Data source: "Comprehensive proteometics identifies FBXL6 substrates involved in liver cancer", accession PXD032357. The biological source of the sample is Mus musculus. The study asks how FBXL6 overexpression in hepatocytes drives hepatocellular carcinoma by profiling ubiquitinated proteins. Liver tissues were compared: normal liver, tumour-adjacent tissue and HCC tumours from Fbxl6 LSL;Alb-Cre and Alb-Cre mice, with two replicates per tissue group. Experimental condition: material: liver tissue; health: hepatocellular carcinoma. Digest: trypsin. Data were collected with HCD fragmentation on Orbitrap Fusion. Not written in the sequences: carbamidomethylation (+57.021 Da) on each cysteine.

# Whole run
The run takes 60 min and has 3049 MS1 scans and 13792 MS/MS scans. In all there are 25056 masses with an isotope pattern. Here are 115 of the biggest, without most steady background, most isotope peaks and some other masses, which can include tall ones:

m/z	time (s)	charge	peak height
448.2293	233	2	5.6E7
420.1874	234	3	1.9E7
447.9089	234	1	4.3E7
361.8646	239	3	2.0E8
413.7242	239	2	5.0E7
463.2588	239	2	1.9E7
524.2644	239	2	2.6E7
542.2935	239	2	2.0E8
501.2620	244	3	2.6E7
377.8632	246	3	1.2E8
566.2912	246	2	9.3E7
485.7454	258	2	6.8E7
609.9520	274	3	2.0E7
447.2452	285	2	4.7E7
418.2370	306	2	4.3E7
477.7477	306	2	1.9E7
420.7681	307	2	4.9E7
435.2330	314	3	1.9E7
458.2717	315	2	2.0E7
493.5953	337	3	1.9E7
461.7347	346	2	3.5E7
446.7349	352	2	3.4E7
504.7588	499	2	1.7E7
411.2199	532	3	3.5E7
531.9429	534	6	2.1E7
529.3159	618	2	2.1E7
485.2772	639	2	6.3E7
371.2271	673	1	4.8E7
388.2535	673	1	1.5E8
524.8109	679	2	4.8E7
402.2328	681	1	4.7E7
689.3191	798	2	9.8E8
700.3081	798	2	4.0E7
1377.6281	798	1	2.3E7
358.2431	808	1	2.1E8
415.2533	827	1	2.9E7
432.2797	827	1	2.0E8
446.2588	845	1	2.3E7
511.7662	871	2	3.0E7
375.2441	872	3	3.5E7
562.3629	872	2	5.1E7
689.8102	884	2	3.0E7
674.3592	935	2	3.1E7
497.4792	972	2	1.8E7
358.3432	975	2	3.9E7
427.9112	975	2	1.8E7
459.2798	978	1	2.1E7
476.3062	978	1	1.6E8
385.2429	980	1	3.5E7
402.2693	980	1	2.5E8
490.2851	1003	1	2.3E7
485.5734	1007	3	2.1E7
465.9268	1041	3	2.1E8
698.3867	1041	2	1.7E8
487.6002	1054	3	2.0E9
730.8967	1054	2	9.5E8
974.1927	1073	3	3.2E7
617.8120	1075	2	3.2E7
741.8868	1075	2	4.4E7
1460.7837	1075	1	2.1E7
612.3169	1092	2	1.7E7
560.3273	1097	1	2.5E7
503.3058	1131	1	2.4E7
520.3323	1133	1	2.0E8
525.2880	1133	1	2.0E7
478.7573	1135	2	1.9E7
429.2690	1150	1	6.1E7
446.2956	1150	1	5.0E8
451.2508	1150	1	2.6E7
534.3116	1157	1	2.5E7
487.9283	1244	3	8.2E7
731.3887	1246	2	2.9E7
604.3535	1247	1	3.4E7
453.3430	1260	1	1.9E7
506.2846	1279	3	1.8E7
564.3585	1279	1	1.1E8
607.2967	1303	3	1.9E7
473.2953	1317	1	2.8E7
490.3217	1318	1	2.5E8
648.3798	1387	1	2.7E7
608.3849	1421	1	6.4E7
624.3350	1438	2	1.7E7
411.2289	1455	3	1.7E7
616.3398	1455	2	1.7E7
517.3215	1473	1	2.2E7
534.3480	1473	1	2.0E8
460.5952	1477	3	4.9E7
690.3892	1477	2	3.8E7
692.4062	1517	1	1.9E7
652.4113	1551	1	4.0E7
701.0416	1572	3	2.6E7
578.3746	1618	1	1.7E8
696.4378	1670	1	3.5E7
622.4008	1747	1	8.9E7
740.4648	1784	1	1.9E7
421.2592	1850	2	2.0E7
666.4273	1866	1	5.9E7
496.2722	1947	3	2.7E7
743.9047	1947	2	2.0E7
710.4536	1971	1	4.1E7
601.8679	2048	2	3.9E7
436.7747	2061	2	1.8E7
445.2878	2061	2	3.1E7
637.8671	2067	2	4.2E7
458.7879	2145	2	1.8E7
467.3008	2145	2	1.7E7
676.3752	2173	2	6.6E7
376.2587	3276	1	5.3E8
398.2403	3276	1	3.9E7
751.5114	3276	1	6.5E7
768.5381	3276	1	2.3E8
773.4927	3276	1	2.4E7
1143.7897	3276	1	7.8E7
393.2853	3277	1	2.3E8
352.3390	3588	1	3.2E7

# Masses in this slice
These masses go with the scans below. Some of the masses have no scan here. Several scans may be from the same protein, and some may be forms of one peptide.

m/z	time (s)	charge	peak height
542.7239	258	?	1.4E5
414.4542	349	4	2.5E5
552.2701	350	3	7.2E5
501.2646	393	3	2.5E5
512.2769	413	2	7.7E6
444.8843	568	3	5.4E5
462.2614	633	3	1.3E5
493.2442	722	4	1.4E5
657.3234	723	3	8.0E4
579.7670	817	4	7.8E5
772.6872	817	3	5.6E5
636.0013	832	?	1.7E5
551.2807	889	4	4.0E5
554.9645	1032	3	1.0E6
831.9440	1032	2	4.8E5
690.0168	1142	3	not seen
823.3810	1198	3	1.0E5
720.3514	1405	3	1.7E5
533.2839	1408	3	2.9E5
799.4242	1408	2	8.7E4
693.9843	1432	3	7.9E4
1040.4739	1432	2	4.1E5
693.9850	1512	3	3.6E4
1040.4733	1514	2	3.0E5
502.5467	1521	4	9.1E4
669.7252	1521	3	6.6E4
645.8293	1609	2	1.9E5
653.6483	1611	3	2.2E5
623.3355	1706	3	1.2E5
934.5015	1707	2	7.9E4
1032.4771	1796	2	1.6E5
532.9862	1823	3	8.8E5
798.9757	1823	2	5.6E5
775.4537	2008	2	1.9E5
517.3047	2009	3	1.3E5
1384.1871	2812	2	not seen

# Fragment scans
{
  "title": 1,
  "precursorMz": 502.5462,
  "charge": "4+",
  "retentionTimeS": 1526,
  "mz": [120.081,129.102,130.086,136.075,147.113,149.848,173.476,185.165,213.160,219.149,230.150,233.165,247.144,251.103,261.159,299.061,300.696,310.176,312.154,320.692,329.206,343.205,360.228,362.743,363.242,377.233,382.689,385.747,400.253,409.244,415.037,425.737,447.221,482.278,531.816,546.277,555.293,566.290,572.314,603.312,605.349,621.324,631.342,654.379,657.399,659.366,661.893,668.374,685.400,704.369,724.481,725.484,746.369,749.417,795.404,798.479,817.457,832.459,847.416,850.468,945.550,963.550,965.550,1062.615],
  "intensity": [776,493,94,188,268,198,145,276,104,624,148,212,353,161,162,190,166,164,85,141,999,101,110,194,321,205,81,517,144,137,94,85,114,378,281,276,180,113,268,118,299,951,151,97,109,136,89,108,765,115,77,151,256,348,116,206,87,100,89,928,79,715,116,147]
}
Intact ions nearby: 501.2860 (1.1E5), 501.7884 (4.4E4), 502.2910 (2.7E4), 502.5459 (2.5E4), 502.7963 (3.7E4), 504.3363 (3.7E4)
Ranked matches:
* K(gg)SKNILFVITKPDVYK, leaning, 65%
* KSK(gg)NILFVITKPDVYK, doubtful, 30%
Same sequence; the site is what is uncertain.
Fragment ions, assuming the first:
- 621.324: y5
- 850.468: y7
- 120.081: Imm-F
- 685.400: b5
- 963.550: y8
- 219.149: int FV-CO
- 129.102: y1-H2O
- 482.278: y8++
- 247.144: int FV
- 749.417: y6
- 605.349: y10++
- 531.816: y9++
- 185.165: int VI-CO
- 147.113: y1
- 572.314: b4
- 233.165: int LF-CO
- 798.479: b6
- 136.075: Imm-Y
- 555.293: b4-NH3
- 310.176: y2
- 261.159: int LF
- 230.150: int TK
- 1062.615: y9
- 409.244: y3
- 603.312: y5-H2O
- 360.228: int LFV
- 668.374: b5-NH3
- 213.160: int VI
- 343.205: b5++
- 832.459: y7-H2O
- 130.086: y1-NH3
- 661.893: y11++
- 425.737: y7++
- 312.154: int PDV
- 945.550: b7

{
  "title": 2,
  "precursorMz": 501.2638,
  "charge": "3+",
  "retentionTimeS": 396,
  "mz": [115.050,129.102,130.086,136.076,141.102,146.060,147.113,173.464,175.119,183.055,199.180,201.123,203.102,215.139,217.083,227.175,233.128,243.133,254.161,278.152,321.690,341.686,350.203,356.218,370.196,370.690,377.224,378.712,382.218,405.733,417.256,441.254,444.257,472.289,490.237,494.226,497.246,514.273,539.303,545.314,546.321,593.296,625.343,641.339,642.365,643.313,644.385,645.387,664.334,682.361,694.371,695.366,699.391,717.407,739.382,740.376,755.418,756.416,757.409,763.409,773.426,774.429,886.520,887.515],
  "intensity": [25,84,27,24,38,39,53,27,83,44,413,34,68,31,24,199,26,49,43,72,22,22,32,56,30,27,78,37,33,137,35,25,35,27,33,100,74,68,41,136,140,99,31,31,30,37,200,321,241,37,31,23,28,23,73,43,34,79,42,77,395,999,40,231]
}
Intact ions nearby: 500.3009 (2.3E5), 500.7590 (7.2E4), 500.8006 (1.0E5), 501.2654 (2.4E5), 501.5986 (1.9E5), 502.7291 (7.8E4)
Ranked matches:
* RPQDK(gg)VAVSEMK, confident, 99%
Fragment ions:
- 664.334: y6
- 494.226: y4
- 593.296: y5
- 129.102: y1-H2O
- 763.409: y7
- 497.246: b4
- 739.382: b5
- 278.152: y2
- 147.113: y1
- 254.161: b2
- 382.218: b3
- 370.196: b5++
- 130.086: y1-NH3

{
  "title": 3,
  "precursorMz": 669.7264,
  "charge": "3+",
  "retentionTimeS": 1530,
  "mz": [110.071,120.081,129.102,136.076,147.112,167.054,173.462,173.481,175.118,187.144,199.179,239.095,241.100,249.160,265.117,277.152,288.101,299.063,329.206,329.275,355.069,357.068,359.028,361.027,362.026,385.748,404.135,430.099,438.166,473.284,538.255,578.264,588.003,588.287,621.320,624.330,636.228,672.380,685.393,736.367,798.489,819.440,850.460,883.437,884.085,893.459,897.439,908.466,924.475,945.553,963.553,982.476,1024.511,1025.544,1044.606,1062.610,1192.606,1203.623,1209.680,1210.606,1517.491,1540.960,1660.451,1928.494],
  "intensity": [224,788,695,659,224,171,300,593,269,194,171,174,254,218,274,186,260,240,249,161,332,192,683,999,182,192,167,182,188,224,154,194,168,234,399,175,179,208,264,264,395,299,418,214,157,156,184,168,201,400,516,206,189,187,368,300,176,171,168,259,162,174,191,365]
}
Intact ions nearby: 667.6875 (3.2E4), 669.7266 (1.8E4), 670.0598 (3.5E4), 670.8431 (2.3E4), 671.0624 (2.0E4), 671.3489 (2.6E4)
Ranked matches:
* K(gg)SKNILFVITKPDVYK, leaning, 65%
* KSK(gg)NILFVITKPDVYK, doubtful, 25%
Same sequence; the site is what is uncertain.
Fragment ions, assuming the first:
- 120.081: Imm-F
- 129.102: y1-H2O
- 136.076: Imm-Y
- 963.553: y8
- 850.460: y7
- 945.553: b7
- 621.320: y5
- 798.489: b6
- 1044.606: b8
- 1062.610: y9
- 685.393: b5
- 473.284: b7++
- 147.112: y1
- 1209.680: y10

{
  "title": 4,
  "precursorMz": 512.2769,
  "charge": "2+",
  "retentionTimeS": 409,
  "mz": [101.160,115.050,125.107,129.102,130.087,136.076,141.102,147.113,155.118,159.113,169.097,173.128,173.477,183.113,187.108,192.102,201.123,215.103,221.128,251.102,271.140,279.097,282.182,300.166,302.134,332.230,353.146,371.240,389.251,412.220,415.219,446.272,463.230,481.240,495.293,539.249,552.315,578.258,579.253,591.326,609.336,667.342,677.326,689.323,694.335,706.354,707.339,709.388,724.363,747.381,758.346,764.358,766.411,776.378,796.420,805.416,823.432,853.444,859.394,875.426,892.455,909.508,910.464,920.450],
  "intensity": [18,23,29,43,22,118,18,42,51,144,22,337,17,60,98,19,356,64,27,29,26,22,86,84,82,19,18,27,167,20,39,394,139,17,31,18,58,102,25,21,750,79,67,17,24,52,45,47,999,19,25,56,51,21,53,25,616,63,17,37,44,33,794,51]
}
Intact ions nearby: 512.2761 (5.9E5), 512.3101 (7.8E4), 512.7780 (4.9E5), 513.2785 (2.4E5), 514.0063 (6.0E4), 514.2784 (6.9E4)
Ranked matches:
* LSVDYGK(gg)K, confident, 99%
Fragment ions:
- 724.363: y5
- 910.464: y7
- 609.336: y4
- 823.432: y6
- 446.272: y3
- 201.123: b2
- 173.128: a2
- 389.251: y2
- 159.113: int SV-CO
- 463.230: int YGK(gg)
- 136.076: Imm-Y
- 578.258: int DYGK(gg)
- 187.108: int SV
- 282.182: b3-H2O
- 300.166: int GK(gg)
- 302.134: int SVD
- 215.103: int VD
- 183.113: b2-H2O
- 706.354: y5-H2O
- 707.339: y5-NH3
- 892.455: y7-H2O
- 129.102: y1-H2O
- 147.113: y1
- 415.219: b4
- 251.102: int DY-CO
- 371.240: y2-H2O
- 805.416: y6-H2O
- 279.097: int DY
- 169.097: int SV-H2O
- 130.087: y1-NH3
- 591.326: y4-H2O
- 412.220: y6++

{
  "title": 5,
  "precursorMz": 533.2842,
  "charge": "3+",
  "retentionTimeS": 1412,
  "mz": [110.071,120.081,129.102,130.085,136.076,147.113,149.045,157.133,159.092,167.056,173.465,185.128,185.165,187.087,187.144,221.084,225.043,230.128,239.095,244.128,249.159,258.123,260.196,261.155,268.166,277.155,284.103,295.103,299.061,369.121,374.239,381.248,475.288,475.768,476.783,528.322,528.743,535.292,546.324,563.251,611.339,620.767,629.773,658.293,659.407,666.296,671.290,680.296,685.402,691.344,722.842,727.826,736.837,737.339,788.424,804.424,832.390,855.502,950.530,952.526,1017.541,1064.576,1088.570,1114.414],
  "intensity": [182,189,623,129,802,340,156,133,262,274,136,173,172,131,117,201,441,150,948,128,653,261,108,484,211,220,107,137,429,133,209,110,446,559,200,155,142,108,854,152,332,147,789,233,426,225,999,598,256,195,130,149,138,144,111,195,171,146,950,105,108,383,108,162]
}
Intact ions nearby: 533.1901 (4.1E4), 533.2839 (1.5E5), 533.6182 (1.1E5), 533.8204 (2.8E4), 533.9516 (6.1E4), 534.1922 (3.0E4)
Ranked matches:
* LYAWNPK(gg)STYIK, confident, 99%
Fragment ions:
- 950.530: y7
- 136.076: Imm-Y
- 249.159: a2
- 129.102: y1-H2O
- 475.768: y7++
- 1064.576: y8
- 147.113: y1
- 611.339: y5
- 159.092: Imm-W
- 277.155: b2
- 804.424: int PK(gg)STYI
- 691.344: int PK(gg)STY
- 130.085: y1-NH3
- 260.196: y2

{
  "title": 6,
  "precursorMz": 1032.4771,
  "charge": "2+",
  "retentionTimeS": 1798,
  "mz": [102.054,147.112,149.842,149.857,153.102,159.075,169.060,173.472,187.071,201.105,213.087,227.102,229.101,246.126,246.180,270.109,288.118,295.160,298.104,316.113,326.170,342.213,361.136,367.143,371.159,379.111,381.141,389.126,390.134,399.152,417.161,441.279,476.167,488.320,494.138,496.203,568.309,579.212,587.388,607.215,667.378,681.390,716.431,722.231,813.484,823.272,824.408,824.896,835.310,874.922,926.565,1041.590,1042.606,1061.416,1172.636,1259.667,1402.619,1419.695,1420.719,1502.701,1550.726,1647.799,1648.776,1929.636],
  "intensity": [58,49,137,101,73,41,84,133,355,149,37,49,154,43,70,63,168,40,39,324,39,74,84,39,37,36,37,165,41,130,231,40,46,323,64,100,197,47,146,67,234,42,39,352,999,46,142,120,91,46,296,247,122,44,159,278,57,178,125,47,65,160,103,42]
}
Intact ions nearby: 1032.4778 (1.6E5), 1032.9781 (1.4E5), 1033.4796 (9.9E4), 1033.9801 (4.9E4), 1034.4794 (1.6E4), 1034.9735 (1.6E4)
Ranked matches:
* (ac)-SGETPMCSMDLPEVK(gg)VK, confident, 99%
Fragment ions:
- 813.484: y6
- 187.071: b2
- 722.231: int PMCSMD
- 316.113: b3
- 488.320: y3
- 926.565: y7
- 1259.667: y10
- 1041.590: y8
- 667.378: int PEVK(gg)V
- 417.161: b4
- 568.309: int PEVK(gg)
- 1419.695: y11
- 288.118: a3
- 1647.799: y13
- 1172.636: y9
- 229.101: int PM
- 201.105: int PM-CO
- 587.388: y4
- 824.408: y13++
- 399.152: b4-H2O
- 496.203: b5-H2O
- 169.060: b2-H2O
- 342.213: int VK(gg)
- 246.180: y2
- 1550.726: y12
- 494.138: int CSMD
- 102.054: a1
- 147.112: y1
- 227.102: int PE
- 874.922: y14++
- 476.167: int PMCS
- 159.075: a2
- 441.279: int VK(gg)V
- 298.104: b3-H2O
- 326.170: int DLP
- 716.431: y5
- 379.111: int MCS

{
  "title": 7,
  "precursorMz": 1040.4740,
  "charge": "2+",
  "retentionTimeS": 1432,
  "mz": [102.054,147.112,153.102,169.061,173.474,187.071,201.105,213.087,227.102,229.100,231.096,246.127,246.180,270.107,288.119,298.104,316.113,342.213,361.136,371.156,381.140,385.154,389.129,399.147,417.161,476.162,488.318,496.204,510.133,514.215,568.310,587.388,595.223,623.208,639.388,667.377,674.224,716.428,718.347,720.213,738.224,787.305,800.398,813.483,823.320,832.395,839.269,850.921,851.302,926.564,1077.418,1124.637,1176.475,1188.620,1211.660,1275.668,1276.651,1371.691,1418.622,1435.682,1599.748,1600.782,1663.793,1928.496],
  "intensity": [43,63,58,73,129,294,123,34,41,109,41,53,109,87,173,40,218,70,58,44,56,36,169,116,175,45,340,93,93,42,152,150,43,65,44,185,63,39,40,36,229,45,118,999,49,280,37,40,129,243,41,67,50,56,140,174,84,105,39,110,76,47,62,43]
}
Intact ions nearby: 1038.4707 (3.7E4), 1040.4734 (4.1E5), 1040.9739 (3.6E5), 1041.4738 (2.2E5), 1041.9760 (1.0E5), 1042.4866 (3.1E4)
Compared with scan 6, the neutral mass is about 15.99 Da heavier. Shared peaks include that scan's b4, y1, y2, y3, y4, y5, y6 and y7. Shifted by that mass, divided by the ion's charge: scan 6's y9 to 1188.620, y10 to 1275.668, y11 to 1435.682, y13 to 1663.793, y13++ to 832.395.
Ranked matches:
* (ac)-SGETPMCSM(ox)DLPEVK(gg)VK, confident, 99%
Fragment ions:
- 813.483: y6
- 488.318: y3
- 187.071: b2
- 832.395: y13++
- 926.564: y7
- 738.224: int PMCSM(ox)D
- 316.113: b3
- 667.377: int PEVK(gg)V
- 417.161: b4
- 1275.668: y10
- 288.119: a3
- 389.129: int PMC
- 568.310: int PEVK(gg)
- 587.388: y4
- 1211.660: y10-CH4SO
- 201.105: int PM-CO
- 800.398: y13-CH4SO++
- 399.147: b4-H2O
- 1435.682: y11
- 229.100: int PM
- 246.180: y2
- 1371.691: y11-CH4SO
- 510.133: int CSM(ox)D
- 496.204: b5-H2O
- 169.061: b2-H2O
- 342.213: int VK(gg)
- 147.112: y1
- 1663.793: y13
- 1188.620: y9
- 476.162: int PMCS
- 102.054: a1
- 514.215: b5
- 227.102: int PE
- 231.096: int ET
- 298.104: b3-H2O
- 718.347: y11++
- 716.428: y5
- 213.087: int ET-H2O

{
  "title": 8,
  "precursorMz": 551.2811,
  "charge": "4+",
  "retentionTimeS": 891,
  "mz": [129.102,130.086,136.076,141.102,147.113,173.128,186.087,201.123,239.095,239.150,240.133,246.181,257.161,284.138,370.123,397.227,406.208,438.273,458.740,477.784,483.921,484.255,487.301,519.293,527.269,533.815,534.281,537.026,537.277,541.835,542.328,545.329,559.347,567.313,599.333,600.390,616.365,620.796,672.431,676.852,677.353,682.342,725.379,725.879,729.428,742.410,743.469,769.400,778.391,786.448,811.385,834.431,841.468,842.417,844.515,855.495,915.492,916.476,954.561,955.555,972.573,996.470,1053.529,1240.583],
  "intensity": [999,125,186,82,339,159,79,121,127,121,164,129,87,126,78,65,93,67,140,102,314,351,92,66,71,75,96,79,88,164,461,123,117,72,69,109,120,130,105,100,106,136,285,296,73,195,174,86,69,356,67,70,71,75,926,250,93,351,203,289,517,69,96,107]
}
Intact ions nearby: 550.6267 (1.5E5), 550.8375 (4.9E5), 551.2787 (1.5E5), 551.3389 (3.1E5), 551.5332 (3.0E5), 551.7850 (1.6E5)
Ranked matches:
* K(gg)YLESVKPFANEDEYKK, confident, 99%
Fragment ions:
- 129.102: y1-H2O
- 147.113: y1
- 725.879: y12-H2O++ isotope
- 725.379: y12-H2O++
- 136.076: Imm-Y
- 682.342: y5
- 620.796: y10++
- 130.086: y1-NH3
- 1240.583: y10
- 406.208: b2
- 842.417: y14++
- 567.313: y4
- 834.431: b6
- 996.470: y8
- 811.385: y6
- 438.273: y3
- 519.293: b3
Probable co-eluting peptide: KQTALAELVK [z=2] - y2 246.181, b2 257.161, b5 542.328, y5 559.347, y6 672.431, b7 742.410, y7 743.469, y8 844.515, b8 855.495, b9 954.561, y9 972.573

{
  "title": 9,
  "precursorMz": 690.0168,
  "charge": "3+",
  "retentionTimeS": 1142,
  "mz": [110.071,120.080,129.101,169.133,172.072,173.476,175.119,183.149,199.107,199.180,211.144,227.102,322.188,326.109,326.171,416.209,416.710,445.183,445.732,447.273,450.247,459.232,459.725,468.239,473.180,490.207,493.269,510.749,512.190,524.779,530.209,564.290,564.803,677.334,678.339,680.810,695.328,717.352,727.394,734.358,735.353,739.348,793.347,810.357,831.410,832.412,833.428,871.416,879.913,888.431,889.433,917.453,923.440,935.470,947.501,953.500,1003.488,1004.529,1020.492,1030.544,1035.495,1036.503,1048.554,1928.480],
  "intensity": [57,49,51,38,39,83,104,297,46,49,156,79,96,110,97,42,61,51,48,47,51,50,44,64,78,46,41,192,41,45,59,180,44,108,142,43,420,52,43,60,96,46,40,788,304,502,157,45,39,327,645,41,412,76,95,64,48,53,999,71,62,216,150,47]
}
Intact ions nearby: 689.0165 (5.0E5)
Ranked matches:
* LPVHK(gg)SGNTPLDMNQFR, confident, 99%
Fragment ions:
- 1020.492: y8
- 810.357: y6
- 695.328: y5
- 923.440: y7
- 183.149: a2
- 510.749: y8++
- 564.290: y4
- 211.144: b2
- 1048.554: b9
- 175.119: y1
- 326.171: int PLD
- 322.188: y2
- 947.501: b8
- 1030.544: b9-H2O
- 110.071: Imm-H
- 450.247: y3
- 120.080: Imm-F
- 447.273: b4
- 199.107: int TP
- 524.779: b9++
- 879.913: y14++
Probable co-eluting peptide: GGGGNFGPGPGSNFR [z=2] - b3 172.072, b6 490.207, y6 677.334, y7 734.358, y8 831.410, y9 888.431, y10 1035.495

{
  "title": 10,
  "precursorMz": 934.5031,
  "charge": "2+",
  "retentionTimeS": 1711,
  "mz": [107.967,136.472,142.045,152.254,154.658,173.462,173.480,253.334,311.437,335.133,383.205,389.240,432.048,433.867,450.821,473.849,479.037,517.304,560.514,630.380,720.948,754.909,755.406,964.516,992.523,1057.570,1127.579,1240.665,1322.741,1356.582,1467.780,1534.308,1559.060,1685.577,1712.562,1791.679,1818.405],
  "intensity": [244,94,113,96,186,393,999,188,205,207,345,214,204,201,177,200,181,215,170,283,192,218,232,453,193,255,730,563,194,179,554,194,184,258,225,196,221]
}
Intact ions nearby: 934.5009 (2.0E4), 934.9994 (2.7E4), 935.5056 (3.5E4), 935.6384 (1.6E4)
Ranked matches:
* ASK(gg)GGLIYGNYLQLEK, fairly confident, 90%
Fragment ions:
- 1127.579: y9
- 1240.665: y10
- 1467.780: y13
- 964.516: y8
- 383.205: b3-H2O
- 630.380: y5
- 517.304: y4
- 389.240: y3

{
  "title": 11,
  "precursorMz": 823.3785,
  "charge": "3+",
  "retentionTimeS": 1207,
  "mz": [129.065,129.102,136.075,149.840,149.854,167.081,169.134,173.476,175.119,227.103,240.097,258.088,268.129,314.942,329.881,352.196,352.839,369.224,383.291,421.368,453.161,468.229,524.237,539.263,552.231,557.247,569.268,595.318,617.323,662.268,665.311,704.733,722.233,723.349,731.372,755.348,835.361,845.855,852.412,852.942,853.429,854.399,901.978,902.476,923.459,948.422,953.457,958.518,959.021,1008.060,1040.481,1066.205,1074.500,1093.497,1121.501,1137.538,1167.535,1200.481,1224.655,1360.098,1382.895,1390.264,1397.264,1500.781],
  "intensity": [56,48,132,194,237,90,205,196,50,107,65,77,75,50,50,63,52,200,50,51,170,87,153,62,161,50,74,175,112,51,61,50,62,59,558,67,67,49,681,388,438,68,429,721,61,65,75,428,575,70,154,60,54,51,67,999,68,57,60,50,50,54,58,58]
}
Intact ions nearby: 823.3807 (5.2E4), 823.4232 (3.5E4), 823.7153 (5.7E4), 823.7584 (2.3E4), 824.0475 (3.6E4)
Ranked matches:
* EQGK(gg)GPCPSYLPSTPCPEPPR, fairly confident, 90%
Fragment ions:
- 1137.538: y10
- 852.412: y7
- 369.224: y3
- 595.318: y5
- 1040.481: y9
- 136.075: Imm-Y
- 468.229: y8-H2O++
- 953.457: y8
- 569.268: y10++
- 755.348: y6
- 240.097: b2-H2O
- 352.196: y3-NH3
- 539.263: b4-H2O
- 175.119: y1
- 557.247: int K(gg)GPC

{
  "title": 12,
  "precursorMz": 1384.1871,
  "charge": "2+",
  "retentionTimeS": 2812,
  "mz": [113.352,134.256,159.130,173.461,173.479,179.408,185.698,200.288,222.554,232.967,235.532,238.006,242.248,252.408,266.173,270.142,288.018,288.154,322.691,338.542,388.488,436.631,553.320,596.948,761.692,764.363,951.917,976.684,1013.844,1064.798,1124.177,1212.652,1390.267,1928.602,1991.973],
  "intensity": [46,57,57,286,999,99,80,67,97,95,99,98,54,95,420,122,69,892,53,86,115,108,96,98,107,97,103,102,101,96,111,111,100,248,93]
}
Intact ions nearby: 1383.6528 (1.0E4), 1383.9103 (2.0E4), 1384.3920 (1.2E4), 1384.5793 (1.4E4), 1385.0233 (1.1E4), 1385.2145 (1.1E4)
Ranked matches: no peptide assigned

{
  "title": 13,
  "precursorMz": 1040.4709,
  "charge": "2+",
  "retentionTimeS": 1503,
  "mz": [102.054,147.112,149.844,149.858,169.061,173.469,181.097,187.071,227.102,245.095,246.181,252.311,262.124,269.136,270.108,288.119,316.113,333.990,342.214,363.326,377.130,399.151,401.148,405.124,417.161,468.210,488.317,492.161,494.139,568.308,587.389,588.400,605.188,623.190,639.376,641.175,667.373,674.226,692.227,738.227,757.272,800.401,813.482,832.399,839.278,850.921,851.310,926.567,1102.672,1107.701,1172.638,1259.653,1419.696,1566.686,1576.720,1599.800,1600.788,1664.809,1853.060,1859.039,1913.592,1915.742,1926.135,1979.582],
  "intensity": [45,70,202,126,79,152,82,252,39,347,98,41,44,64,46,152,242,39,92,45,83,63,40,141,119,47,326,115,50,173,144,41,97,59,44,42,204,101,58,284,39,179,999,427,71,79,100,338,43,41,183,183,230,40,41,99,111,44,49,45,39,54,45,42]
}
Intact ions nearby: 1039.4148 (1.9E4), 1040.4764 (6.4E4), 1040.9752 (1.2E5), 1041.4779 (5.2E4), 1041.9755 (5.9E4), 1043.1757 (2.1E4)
The same precursor as scan 7. A modification may sit on another residue here, which would move the fragments between the two sites. The peaks in common include scan 7's b4, y1, y2, y3, y4, y6, y7 and y13++.
Ranked matches:
* (ac)-SGETPM(ox)CSMDLPEVK(gg)VK, confident, 99%
Fragment ions:
- 813.482: y6
- 832.399: y13++
- 245.095: int PM(ox)
- 926.567: y7
- 488.317: y3
- 738.227: int PM(ox)CSMD
- 187.071: b2
- 316.113: b3
- 1419.696: y11
- 667.373: int PEVK(gg)V
- 1172.638: y9
- 1259.653: y10
- 800.401: y13-CH4SO++
- 568.308: int PEVK(gg)
- 288.119: a3
- 587.389: y4
- 405.124: int PM(ox)C
- 417.161: b4
- 492.161: int PM(ox)CS
- 246.181: y2
- 342.214: int VK(gg)
- 169.061: b2-H2O
- 147.112: y1
- 399.151: b4-H2O
- 494.139: int CSMD
- 102.054: a1
- 227.102: int PE

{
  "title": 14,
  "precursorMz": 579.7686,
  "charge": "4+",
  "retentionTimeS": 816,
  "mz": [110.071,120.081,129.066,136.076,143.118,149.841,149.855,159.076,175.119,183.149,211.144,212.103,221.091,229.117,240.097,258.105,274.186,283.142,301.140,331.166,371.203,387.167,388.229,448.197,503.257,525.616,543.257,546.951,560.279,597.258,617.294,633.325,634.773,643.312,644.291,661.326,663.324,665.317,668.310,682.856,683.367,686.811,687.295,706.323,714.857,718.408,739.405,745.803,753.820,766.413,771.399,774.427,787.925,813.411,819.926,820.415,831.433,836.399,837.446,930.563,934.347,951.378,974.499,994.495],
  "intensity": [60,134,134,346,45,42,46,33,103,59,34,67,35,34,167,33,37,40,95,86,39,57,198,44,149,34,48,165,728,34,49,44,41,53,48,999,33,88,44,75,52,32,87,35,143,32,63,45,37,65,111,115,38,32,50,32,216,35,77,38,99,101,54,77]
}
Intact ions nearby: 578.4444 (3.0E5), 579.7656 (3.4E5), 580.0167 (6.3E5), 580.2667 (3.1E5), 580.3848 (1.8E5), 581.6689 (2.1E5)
Ranked matches:
* EQFYHSCK(gg)QYGITGDNVR, confident, 99%
Fragment ions:
- 661.326: y6
- 560.279: y5
- 136.076: Imm-Y
- 831.433: y8
- 388.229: y3
- 240.097: b2-H2O
- 503.257: y4
- 120.081: Imm-F
- 175.119: y1
- 934.347: b7-H2O
- 687.295: b5-H2O
- 331.166: y6++
- 994.495: y9
- 682.856: y11++
- 110.071: Imm-H
- 387.167: b3-H2O
- 643.312: y6-H2O
- 543.257: y5-NH3
- 448.197: int FYH
- 371.203: y3-NH3
- 274.186: y2
- 221.091: int YG
- 159.076: int TG
- 258.105: b2

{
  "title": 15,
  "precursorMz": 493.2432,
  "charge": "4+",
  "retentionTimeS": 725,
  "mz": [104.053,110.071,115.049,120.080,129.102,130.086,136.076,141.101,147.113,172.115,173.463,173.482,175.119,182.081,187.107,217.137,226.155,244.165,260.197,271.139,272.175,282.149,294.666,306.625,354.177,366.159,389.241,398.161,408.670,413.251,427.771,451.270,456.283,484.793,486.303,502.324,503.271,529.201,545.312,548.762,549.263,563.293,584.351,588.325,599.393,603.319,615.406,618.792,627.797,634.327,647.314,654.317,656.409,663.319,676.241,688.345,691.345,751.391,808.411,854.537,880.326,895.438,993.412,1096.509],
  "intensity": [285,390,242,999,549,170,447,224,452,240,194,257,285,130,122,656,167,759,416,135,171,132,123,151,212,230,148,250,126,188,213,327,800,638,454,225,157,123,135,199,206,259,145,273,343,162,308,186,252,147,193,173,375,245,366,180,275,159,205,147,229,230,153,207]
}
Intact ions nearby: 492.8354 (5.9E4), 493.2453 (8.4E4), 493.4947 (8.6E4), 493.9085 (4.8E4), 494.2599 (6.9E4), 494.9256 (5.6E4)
Ranked matches:
* MLGTK(gg)AGTGGSSGYHYLR, confident, 99%
Fragment ions:
- 217.137: a2
- 136.076: Imm-Y
- 110.071: Imm-H
- 451.270: y3
- 104.053: Imm-M
- 175.119: y1
- 588.325: y4
- 627.797: y12++
- 663.319: y13++
- 895.438: y7
- 1096.509: y10
- 549.263: y10++ isotope
- 808.411: y6
- 548.762: y10++
- 618.792: y12-H2O++
- 654.317: y13-H2O++
- 751.391: y5
- 294.666: y4++

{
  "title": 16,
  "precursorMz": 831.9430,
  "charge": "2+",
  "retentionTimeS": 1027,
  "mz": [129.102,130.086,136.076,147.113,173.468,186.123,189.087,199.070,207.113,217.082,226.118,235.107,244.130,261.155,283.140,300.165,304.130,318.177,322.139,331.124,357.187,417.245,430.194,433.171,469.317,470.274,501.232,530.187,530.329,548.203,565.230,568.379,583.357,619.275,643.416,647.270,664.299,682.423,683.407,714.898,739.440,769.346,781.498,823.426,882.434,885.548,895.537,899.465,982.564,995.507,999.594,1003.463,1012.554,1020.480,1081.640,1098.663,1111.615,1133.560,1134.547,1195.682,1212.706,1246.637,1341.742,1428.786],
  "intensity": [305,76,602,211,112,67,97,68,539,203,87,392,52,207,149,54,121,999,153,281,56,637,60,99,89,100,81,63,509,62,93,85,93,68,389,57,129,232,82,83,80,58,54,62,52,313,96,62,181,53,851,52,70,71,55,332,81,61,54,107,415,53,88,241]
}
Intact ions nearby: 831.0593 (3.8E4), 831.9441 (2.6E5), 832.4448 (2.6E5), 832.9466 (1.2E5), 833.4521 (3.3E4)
Ranked matches:
* YASENVNK(gg)LLVGNK, confident, 99%
Fragment ions:
- 318.177: y3
- 999.594: y8
- 417.245: y4
- 136.076: Imm-Y
- 207.113: a2
- 530.329: y5
- 1212.706: y10
- 235.107: b2
- 643.416: y6
- 1098.663: y9
- 885.548: y7
- 129.102: y1-H2O
- 331.124: int SEN
- 1428.786: y12
- 147.113: y1
- 261.155: y2
- 217.082: int SE
- 982.564: y8-NH3
- 322.139: b3
- 664.299: b6
- 304.130: b3-H2O
- 1195.682: y10-NH3
- 470.274: int NK(gg)L
- 433.171: b4-H2O
- 189.087: int SE-CO
- 565.230: b5
- 583.357: int NK(gg)LL
- 469.317: int K(gg)LL
- 1341.742: y11
- 568.379: int K(gg)LLV
- 714.898: y12++
- 130.086: y1-NH3
- 1020.480: b8
- 199.070: int SE-H2O
- 548.203: b5-NH3
- 823.426: precursor-NH3++
- 1133.560: b9
- 430.194: int SENV
- 647.270: b6-NH3
- 357.187: int NK(gg)
- 1081.640: y9-NH3
- 300.165: y3-H2O
- 1246.637: b10
- 1003.463: b8-NH3
- 244.130: y2-NH3

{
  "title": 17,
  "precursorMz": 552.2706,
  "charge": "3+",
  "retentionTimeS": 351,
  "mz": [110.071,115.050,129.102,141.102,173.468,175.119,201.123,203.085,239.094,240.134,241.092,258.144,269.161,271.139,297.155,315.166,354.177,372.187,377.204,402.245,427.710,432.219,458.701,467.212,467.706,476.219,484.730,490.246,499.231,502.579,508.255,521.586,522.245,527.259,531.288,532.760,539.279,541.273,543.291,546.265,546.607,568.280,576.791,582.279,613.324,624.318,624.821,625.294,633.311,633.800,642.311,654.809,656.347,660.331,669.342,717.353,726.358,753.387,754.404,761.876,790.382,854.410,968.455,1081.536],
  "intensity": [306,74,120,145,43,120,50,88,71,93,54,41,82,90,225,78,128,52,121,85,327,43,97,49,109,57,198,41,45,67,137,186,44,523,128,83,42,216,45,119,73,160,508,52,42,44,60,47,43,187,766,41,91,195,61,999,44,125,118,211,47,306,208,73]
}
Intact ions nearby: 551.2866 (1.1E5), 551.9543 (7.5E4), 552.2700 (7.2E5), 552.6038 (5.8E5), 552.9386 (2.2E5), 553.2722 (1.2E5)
Ranked matches:
* EK(gg)MALNHGEEQVR, confident, 99%
Fragment ions:
- 717.353: y6
- 642.311: y11++
- 576.791: y10++
- 427.710: y7++
- 110.071: Imm-H
- 854.410: y7
- 541.273: y9++
- 968.455: y8
- 484.730: y8++
- 660.331: y5
- 633.800: y11-NH3++
- 568.280: y10-NH3++
- 354.177: b2-H2O
- 531.288: y4
- 175.119: y1
- 546.265: precursor-H2O+++
- 203.085: int MA
- 402.245: y3
- 532.760: y9-NH3++
- 1081.536: y9
- 669.342: b5-H2O
- 476.219: y8-NH3++
- 372.187: b2
- 633.311: y11-H2O++

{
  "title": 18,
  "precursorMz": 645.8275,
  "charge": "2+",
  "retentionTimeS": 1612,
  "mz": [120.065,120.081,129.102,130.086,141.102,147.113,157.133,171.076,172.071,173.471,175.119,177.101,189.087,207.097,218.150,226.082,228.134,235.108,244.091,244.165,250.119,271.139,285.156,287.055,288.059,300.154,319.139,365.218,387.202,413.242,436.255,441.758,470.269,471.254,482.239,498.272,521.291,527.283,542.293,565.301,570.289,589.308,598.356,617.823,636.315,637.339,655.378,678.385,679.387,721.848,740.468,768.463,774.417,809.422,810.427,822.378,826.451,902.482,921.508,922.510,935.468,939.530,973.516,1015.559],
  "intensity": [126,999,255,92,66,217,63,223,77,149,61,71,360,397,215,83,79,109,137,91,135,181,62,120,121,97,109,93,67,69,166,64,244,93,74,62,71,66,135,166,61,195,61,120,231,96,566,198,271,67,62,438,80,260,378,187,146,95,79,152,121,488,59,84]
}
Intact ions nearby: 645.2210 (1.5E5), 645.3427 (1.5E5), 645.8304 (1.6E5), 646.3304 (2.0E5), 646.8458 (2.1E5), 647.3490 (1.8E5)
Ranked matches:
* (pyro)-QQK(gg)MLEAFAK, confident, 99%
Fragment ions:
- 120.081: Imm-F
- 809.422: y7
- 129.102: y1-H2O
- 147.113: y1
- 218.150: y2
- 678.385: y6
- 565.301: y5
- 436.255: y4
- 365.218: y3
- 130.086: y1-NH3
- 482.239: b3

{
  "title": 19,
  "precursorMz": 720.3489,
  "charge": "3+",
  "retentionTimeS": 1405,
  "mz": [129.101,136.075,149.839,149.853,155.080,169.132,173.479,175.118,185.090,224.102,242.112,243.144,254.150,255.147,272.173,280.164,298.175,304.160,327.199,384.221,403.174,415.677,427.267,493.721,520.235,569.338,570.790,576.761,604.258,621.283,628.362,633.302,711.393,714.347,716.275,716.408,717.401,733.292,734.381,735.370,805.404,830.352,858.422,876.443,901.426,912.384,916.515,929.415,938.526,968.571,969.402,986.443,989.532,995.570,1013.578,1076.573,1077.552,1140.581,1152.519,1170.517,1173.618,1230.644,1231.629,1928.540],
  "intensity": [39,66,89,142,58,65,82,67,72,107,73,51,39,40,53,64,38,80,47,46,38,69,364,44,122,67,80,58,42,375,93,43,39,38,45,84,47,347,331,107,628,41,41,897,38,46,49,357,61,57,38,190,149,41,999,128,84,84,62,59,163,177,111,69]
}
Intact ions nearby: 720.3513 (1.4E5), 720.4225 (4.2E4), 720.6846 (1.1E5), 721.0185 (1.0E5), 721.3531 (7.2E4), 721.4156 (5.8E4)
Ranked matches:
* K(gg)CSNEPVGPSIAALTSEER, confident, 99%
Fragment ions:
- 876.443: y8
- 805.404: y7
- 621.283: y5
- 929.415: b7
- 733.292: b5
- 734.381: y6
- 986.443: b8
- 1230.644: y12
- 1173.618: y11
- 989.532: y9
- 1076.573: y10
- 520.235: y4
- 224.102: int GPS-H2O
- 304.160: y2
- 242.112: int GPS
- 185.090: int PS
- 415.677: b6++
- 175.118: y1
- 280.164: int PSI-H2O
- 1152.519: b10-H2O
- 1170.517: b10
- 155.080: int GP
- 576.761: b10-H2O++
- 912.384: b7-NH3
- 716.275: b5-NH3
- 493.721: b8++
- 633.302: b11-H2O++
- 604.258: b4
- 830.352: b6
- 858.422: y8-H2O
- 254.150: int PVG
- 969.402: b8-NH3
- 298.175: int PSI
- 714.347: precursor-H2O+++
- 403.174: b2

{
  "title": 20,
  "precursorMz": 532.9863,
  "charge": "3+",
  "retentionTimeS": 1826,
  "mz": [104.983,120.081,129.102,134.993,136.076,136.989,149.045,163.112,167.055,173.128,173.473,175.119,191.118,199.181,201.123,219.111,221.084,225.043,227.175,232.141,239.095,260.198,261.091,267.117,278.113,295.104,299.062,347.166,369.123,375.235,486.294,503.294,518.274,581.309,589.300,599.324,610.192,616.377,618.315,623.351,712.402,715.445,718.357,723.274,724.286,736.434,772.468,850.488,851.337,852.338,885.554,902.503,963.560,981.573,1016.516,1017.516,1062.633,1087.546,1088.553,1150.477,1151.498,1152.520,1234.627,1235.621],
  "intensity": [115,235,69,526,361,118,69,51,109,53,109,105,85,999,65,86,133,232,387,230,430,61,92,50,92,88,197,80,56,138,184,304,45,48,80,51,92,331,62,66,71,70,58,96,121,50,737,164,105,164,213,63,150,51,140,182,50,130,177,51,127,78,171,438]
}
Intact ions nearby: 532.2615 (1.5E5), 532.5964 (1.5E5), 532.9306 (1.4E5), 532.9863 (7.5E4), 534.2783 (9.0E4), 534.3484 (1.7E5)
Ranked matches:
* LLENK(gg)IGVLQSLR, confident, 99%
Fragment ions:
- 199.181: a2
- 772.468: y7
- 227.175: b2
- 616.377: y5
- 503.294: y4
- 885.554: y8
- 963.560: b8-H2O
- 375.235: y3
- 175.119: y1
- 712.402: b5
- 715.445: y6
- 981.573: b8
Probable co-eluting peptide: GGYMEVINLHPEIK [z=3] - y2 260.198, b3 278.113, y4 486.294, y5 623.351, y6 736.434, y9 1062.633

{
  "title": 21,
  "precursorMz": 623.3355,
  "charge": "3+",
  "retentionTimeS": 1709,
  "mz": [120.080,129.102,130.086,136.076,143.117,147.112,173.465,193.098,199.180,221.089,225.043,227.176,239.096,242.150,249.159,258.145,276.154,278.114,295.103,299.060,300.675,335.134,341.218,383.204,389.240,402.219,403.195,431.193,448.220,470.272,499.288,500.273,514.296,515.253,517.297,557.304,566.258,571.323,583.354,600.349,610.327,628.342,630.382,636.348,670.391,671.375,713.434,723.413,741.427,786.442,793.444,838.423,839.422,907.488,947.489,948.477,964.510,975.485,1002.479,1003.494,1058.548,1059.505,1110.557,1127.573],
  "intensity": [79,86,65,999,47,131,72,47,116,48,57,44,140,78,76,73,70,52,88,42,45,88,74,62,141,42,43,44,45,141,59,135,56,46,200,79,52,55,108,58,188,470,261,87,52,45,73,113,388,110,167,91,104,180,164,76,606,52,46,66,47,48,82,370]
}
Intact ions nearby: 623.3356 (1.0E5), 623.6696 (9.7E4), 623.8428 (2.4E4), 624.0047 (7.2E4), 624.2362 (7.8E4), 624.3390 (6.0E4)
Same neutral mass as scan 10, at another charge and at about the same time. Shared peaks include that scan's y3, y4, y5, y8 and y9.
Ranked matches:
* ASK(gg)GGLIYGNYLQLEK, confident, 99%
Fragment ions:
- 136.076: Imm-Y
- 964.510: y8
- 628.342: b6
- 741.427: b7
- 1127.573: y9
- 630.382: y5
- 517.297: y4
- 610.327: b6-H2O
- 907.488: y7
- 793.444: y6
- 947.489: y8-NH3
- 470.272: int K(gg)GGL
- 389.240: y3
- 500.273: y4-NH3
- 147.112: y1
- 199.180: int LI-CO
- 723.413: b7-H2O
- 335.134: int YGN
- 129.102: y1-H2O
- 1110.557: y9-NH3
- 242.150: int LQ
- 341.218: int GGLI
- 258.145: y2-H2O
- 713.434: a7
- 276.154: y2
- 130.086: y1-NH3
- 383.204: b3-H2O
- 499.288: y4-H2O
- 600.349: a6
- 278.114: int NY
- 515.253: b5
- 448.220: int IYGN
- 227.176: int LI

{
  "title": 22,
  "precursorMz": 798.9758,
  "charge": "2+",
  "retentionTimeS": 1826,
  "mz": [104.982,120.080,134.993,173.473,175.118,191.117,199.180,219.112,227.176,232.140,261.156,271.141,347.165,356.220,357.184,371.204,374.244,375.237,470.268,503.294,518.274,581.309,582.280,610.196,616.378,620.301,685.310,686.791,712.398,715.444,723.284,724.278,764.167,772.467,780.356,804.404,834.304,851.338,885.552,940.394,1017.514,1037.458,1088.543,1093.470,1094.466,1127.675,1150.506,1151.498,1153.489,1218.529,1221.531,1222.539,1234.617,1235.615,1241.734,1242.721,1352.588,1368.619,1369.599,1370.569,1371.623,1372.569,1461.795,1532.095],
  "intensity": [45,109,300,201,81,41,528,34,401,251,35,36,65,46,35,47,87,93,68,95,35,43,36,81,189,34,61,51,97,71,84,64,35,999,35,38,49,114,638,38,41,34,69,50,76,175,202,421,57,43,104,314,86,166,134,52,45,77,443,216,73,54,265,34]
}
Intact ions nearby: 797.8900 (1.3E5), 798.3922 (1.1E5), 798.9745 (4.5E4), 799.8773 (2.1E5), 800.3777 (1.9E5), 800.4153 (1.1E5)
Same neutral mass as scan 20, at another charge and at about the same time. Recurring here: that scan's b5, y1, y3, y4, y5, y6, y7 and y8.
Ranked matches:
* LLENK(gg)IGVLQSLR, confident, 99%
Fragment ions:
- 772.467: y7
- 885.552: y8
- 199.180: a2
- 227.176: b2
- 616.378: y5
- 1241.734: y10
- 712.398: b5
- 503.294: y4
- 375.237: y3
- 175.118: y1
- 715.444: y6
- 356.220: b3

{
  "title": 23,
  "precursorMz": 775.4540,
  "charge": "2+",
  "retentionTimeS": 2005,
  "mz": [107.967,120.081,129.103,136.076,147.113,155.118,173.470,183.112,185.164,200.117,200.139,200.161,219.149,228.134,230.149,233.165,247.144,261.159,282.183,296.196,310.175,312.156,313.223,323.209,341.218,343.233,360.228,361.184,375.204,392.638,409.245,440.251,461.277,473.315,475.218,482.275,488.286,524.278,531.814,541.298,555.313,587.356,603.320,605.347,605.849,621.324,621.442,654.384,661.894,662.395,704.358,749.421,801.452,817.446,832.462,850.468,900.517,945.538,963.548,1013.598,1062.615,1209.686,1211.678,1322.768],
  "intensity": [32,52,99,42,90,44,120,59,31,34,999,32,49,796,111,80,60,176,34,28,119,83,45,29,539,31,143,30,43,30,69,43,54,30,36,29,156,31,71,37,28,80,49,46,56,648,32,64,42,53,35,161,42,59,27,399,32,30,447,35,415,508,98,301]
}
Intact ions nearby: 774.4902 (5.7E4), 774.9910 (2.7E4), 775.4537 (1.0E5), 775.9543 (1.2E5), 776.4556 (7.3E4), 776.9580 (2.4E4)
Ranked matches:
* NILFVITKPDVYK, confident, 99%
Fragment ions:
- 200.139: a2
- 228.134: b2
- 621.324: y5
- 341.218: b3
- 1209.686: y10
- 963.548: y8
- 1062.615: y9
- 850.468: y7
- 1322.768: y11
- 261.159: int LF
- 749.421: y6
- 488.286: b4
- 360.228: int LFV
- 310.175: y2
- 230.149: int TK
- 129.103: y1-H2O
- 147.113: y1
- 312.156: int PDV
- 233.165: int LF-CO
- 587.356: b5
- 531.814: y9++
- 409.245: y3
- 247.144: int FV
- 605.849: y10++ isotope
- 461.277: int FVIT
- 662.395: y11++ isotope
- 120.081: Imm-F
- 603.320: y5-H2O
- 219.149: int FV-CO
- 605.347: y10++
- 313.223: a3
- 440.251: int KPDV
- 136.076: Imm-Y
- 661.894: y11++
- 475.218: int PDVY
- 343.233: int ITK
- 524.278: y4
- 473.315: int ILFV
- 945.538: y8-H2O
- 323.209: b3-H2O
- 482.275: y8++
- 832.462: y7-H2O

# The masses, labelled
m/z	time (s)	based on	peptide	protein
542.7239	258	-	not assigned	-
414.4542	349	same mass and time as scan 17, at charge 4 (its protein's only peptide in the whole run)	EK(gg)MALNHGEEQVR	Bpgm (rests on one peptide)
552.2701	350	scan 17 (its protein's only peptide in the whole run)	EK(gg)MALNHGEEQVR	Bpgm (rests on one peptide)
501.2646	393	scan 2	RPQDK(gg)VAVSEMK	Aco1
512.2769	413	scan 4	LSVDYGK(gg)K	Tuba1b (or a close relative)
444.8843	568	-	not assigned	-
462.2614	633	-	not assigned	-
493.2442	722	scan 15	MLGTK(gg)AGTGGSSGYHYLR	Tdo2
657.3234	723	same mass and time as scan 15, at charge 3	MLGTK(gg)AGTGGSSGYHYLR	Tdo2
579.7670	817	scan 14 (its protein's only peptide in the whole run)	EQFYHSCK(gg)QYGITGDNVR	Cdk5rap3 (rests on one peptide)
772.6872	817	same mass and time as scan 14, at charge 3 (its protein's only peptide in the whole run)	EQFYHSCK(gg)QYGITGDNVR	Cdk5rap3 (rests on one peptide)
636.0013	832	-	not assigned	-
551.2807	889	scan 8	K(gg)YLESVKPFANEDEYKK	Crot
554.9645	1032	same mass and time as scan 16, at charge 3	YASENVNK(gg)LLVGNK	Rab1a (or a close relative)
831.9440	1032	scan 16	YASENVNK(gg)LLVGNK	Rab1a (or a close relative)
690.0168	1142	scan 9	LPVHK(gg)SGNTPLDMNQFR	Crot
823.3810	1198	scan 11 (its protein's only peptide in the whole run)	EQGK(gg)GPCPSYLPSTPCPEPPR	Creb3l3 (rests on one peptide)
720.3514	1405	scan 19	K(gg)CSNEPVGPSIAALTSEER	Crot
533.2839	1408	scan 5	LYAWNPK(gg)STYIK	Aco1
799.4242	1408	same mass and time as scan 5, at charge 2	LYAWNPK(gg)STYIK	Aco1
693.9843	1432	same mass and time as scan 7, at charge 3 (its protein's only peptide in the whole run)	(ac)-SGETPMCSM(ox)DLPEVK(gg)VK	Aqp8 (rests on one peptide)
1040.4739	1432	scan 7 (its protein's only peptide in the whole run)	(ac)-SGETPMCSM(ox)DLPEVK(gg)VK	Aqp8 (rests on one peptide)
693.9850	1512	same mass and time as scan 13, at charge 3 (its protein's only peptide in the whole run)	(ac)-SGETPM(ox)CSMDLPEVK(gg)VK	Aqp8 (rests on one peptide)
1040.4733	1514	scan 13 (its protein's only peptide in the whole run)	(ac)-SGETPM(ox)CSMDLPEVK(gg)VK	Aqp8 (rests on one peptide)
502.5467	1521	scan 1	K(gg)SKNILFVITKPDVYK (site uncertain)	Naca
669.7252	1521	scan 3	K(gg)SKNILFVITKPDVYK (site uncertain)	Naca
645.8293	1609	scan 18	(pyro)-QQK(gg)MLEAFAK	Crot
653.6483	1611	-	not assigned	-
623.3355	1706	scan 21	ASK(gg)GGLIYGNYLQLEK	Tdo2
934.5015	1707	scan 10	ASK(gg)GGLIYGNYLQLEK	Tdo2
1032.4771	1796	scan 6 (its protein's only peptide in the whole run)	(ac)-SGETPMCSMDLPEVK(gg)VK	Aqp8 (rests on one peptide)
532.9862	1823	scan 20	LLENK(gg)IGVLQSLR	Tdo2
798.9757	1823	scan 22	LLENK(gg)IGVLQSLR	Tdo2
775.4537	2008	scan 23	NILFVITKPDVYK	Naca
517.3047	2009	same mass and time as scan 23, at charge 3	NILFVITKPDVYK	Naca
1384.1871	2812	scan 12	not assigned	-

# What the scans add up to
- Scans 1, 3 and 23: 2 peptides of Nascent polypeptide-associated complex subunit alpha (Naca, Q60817). These scans cover residues 98-113 of its 215 residues.
- Scans 2 and 5: 2 peptides of Cytoplasmic aconitate hydratase (Aco1, P28271). These scans cover residues 375-386 and 633-644 of its 889 residues.
- Scans 8, 9, 18 and 19: 4 peptides of Peroxisomal carnitine O-octanoyltransferase (Crot, Q9DC50). These scans cover residues 34-50, 144-160, 227-245 and 480-489 of its 612 residues.
- Scans 10, 15, 20, 21 and 22: 3 peptides of Tryptophan 2,3-dioxygenase (Tdo2, P48776). These scans cover residues 35-50, 160-172 and 335-352 of its 406 residues.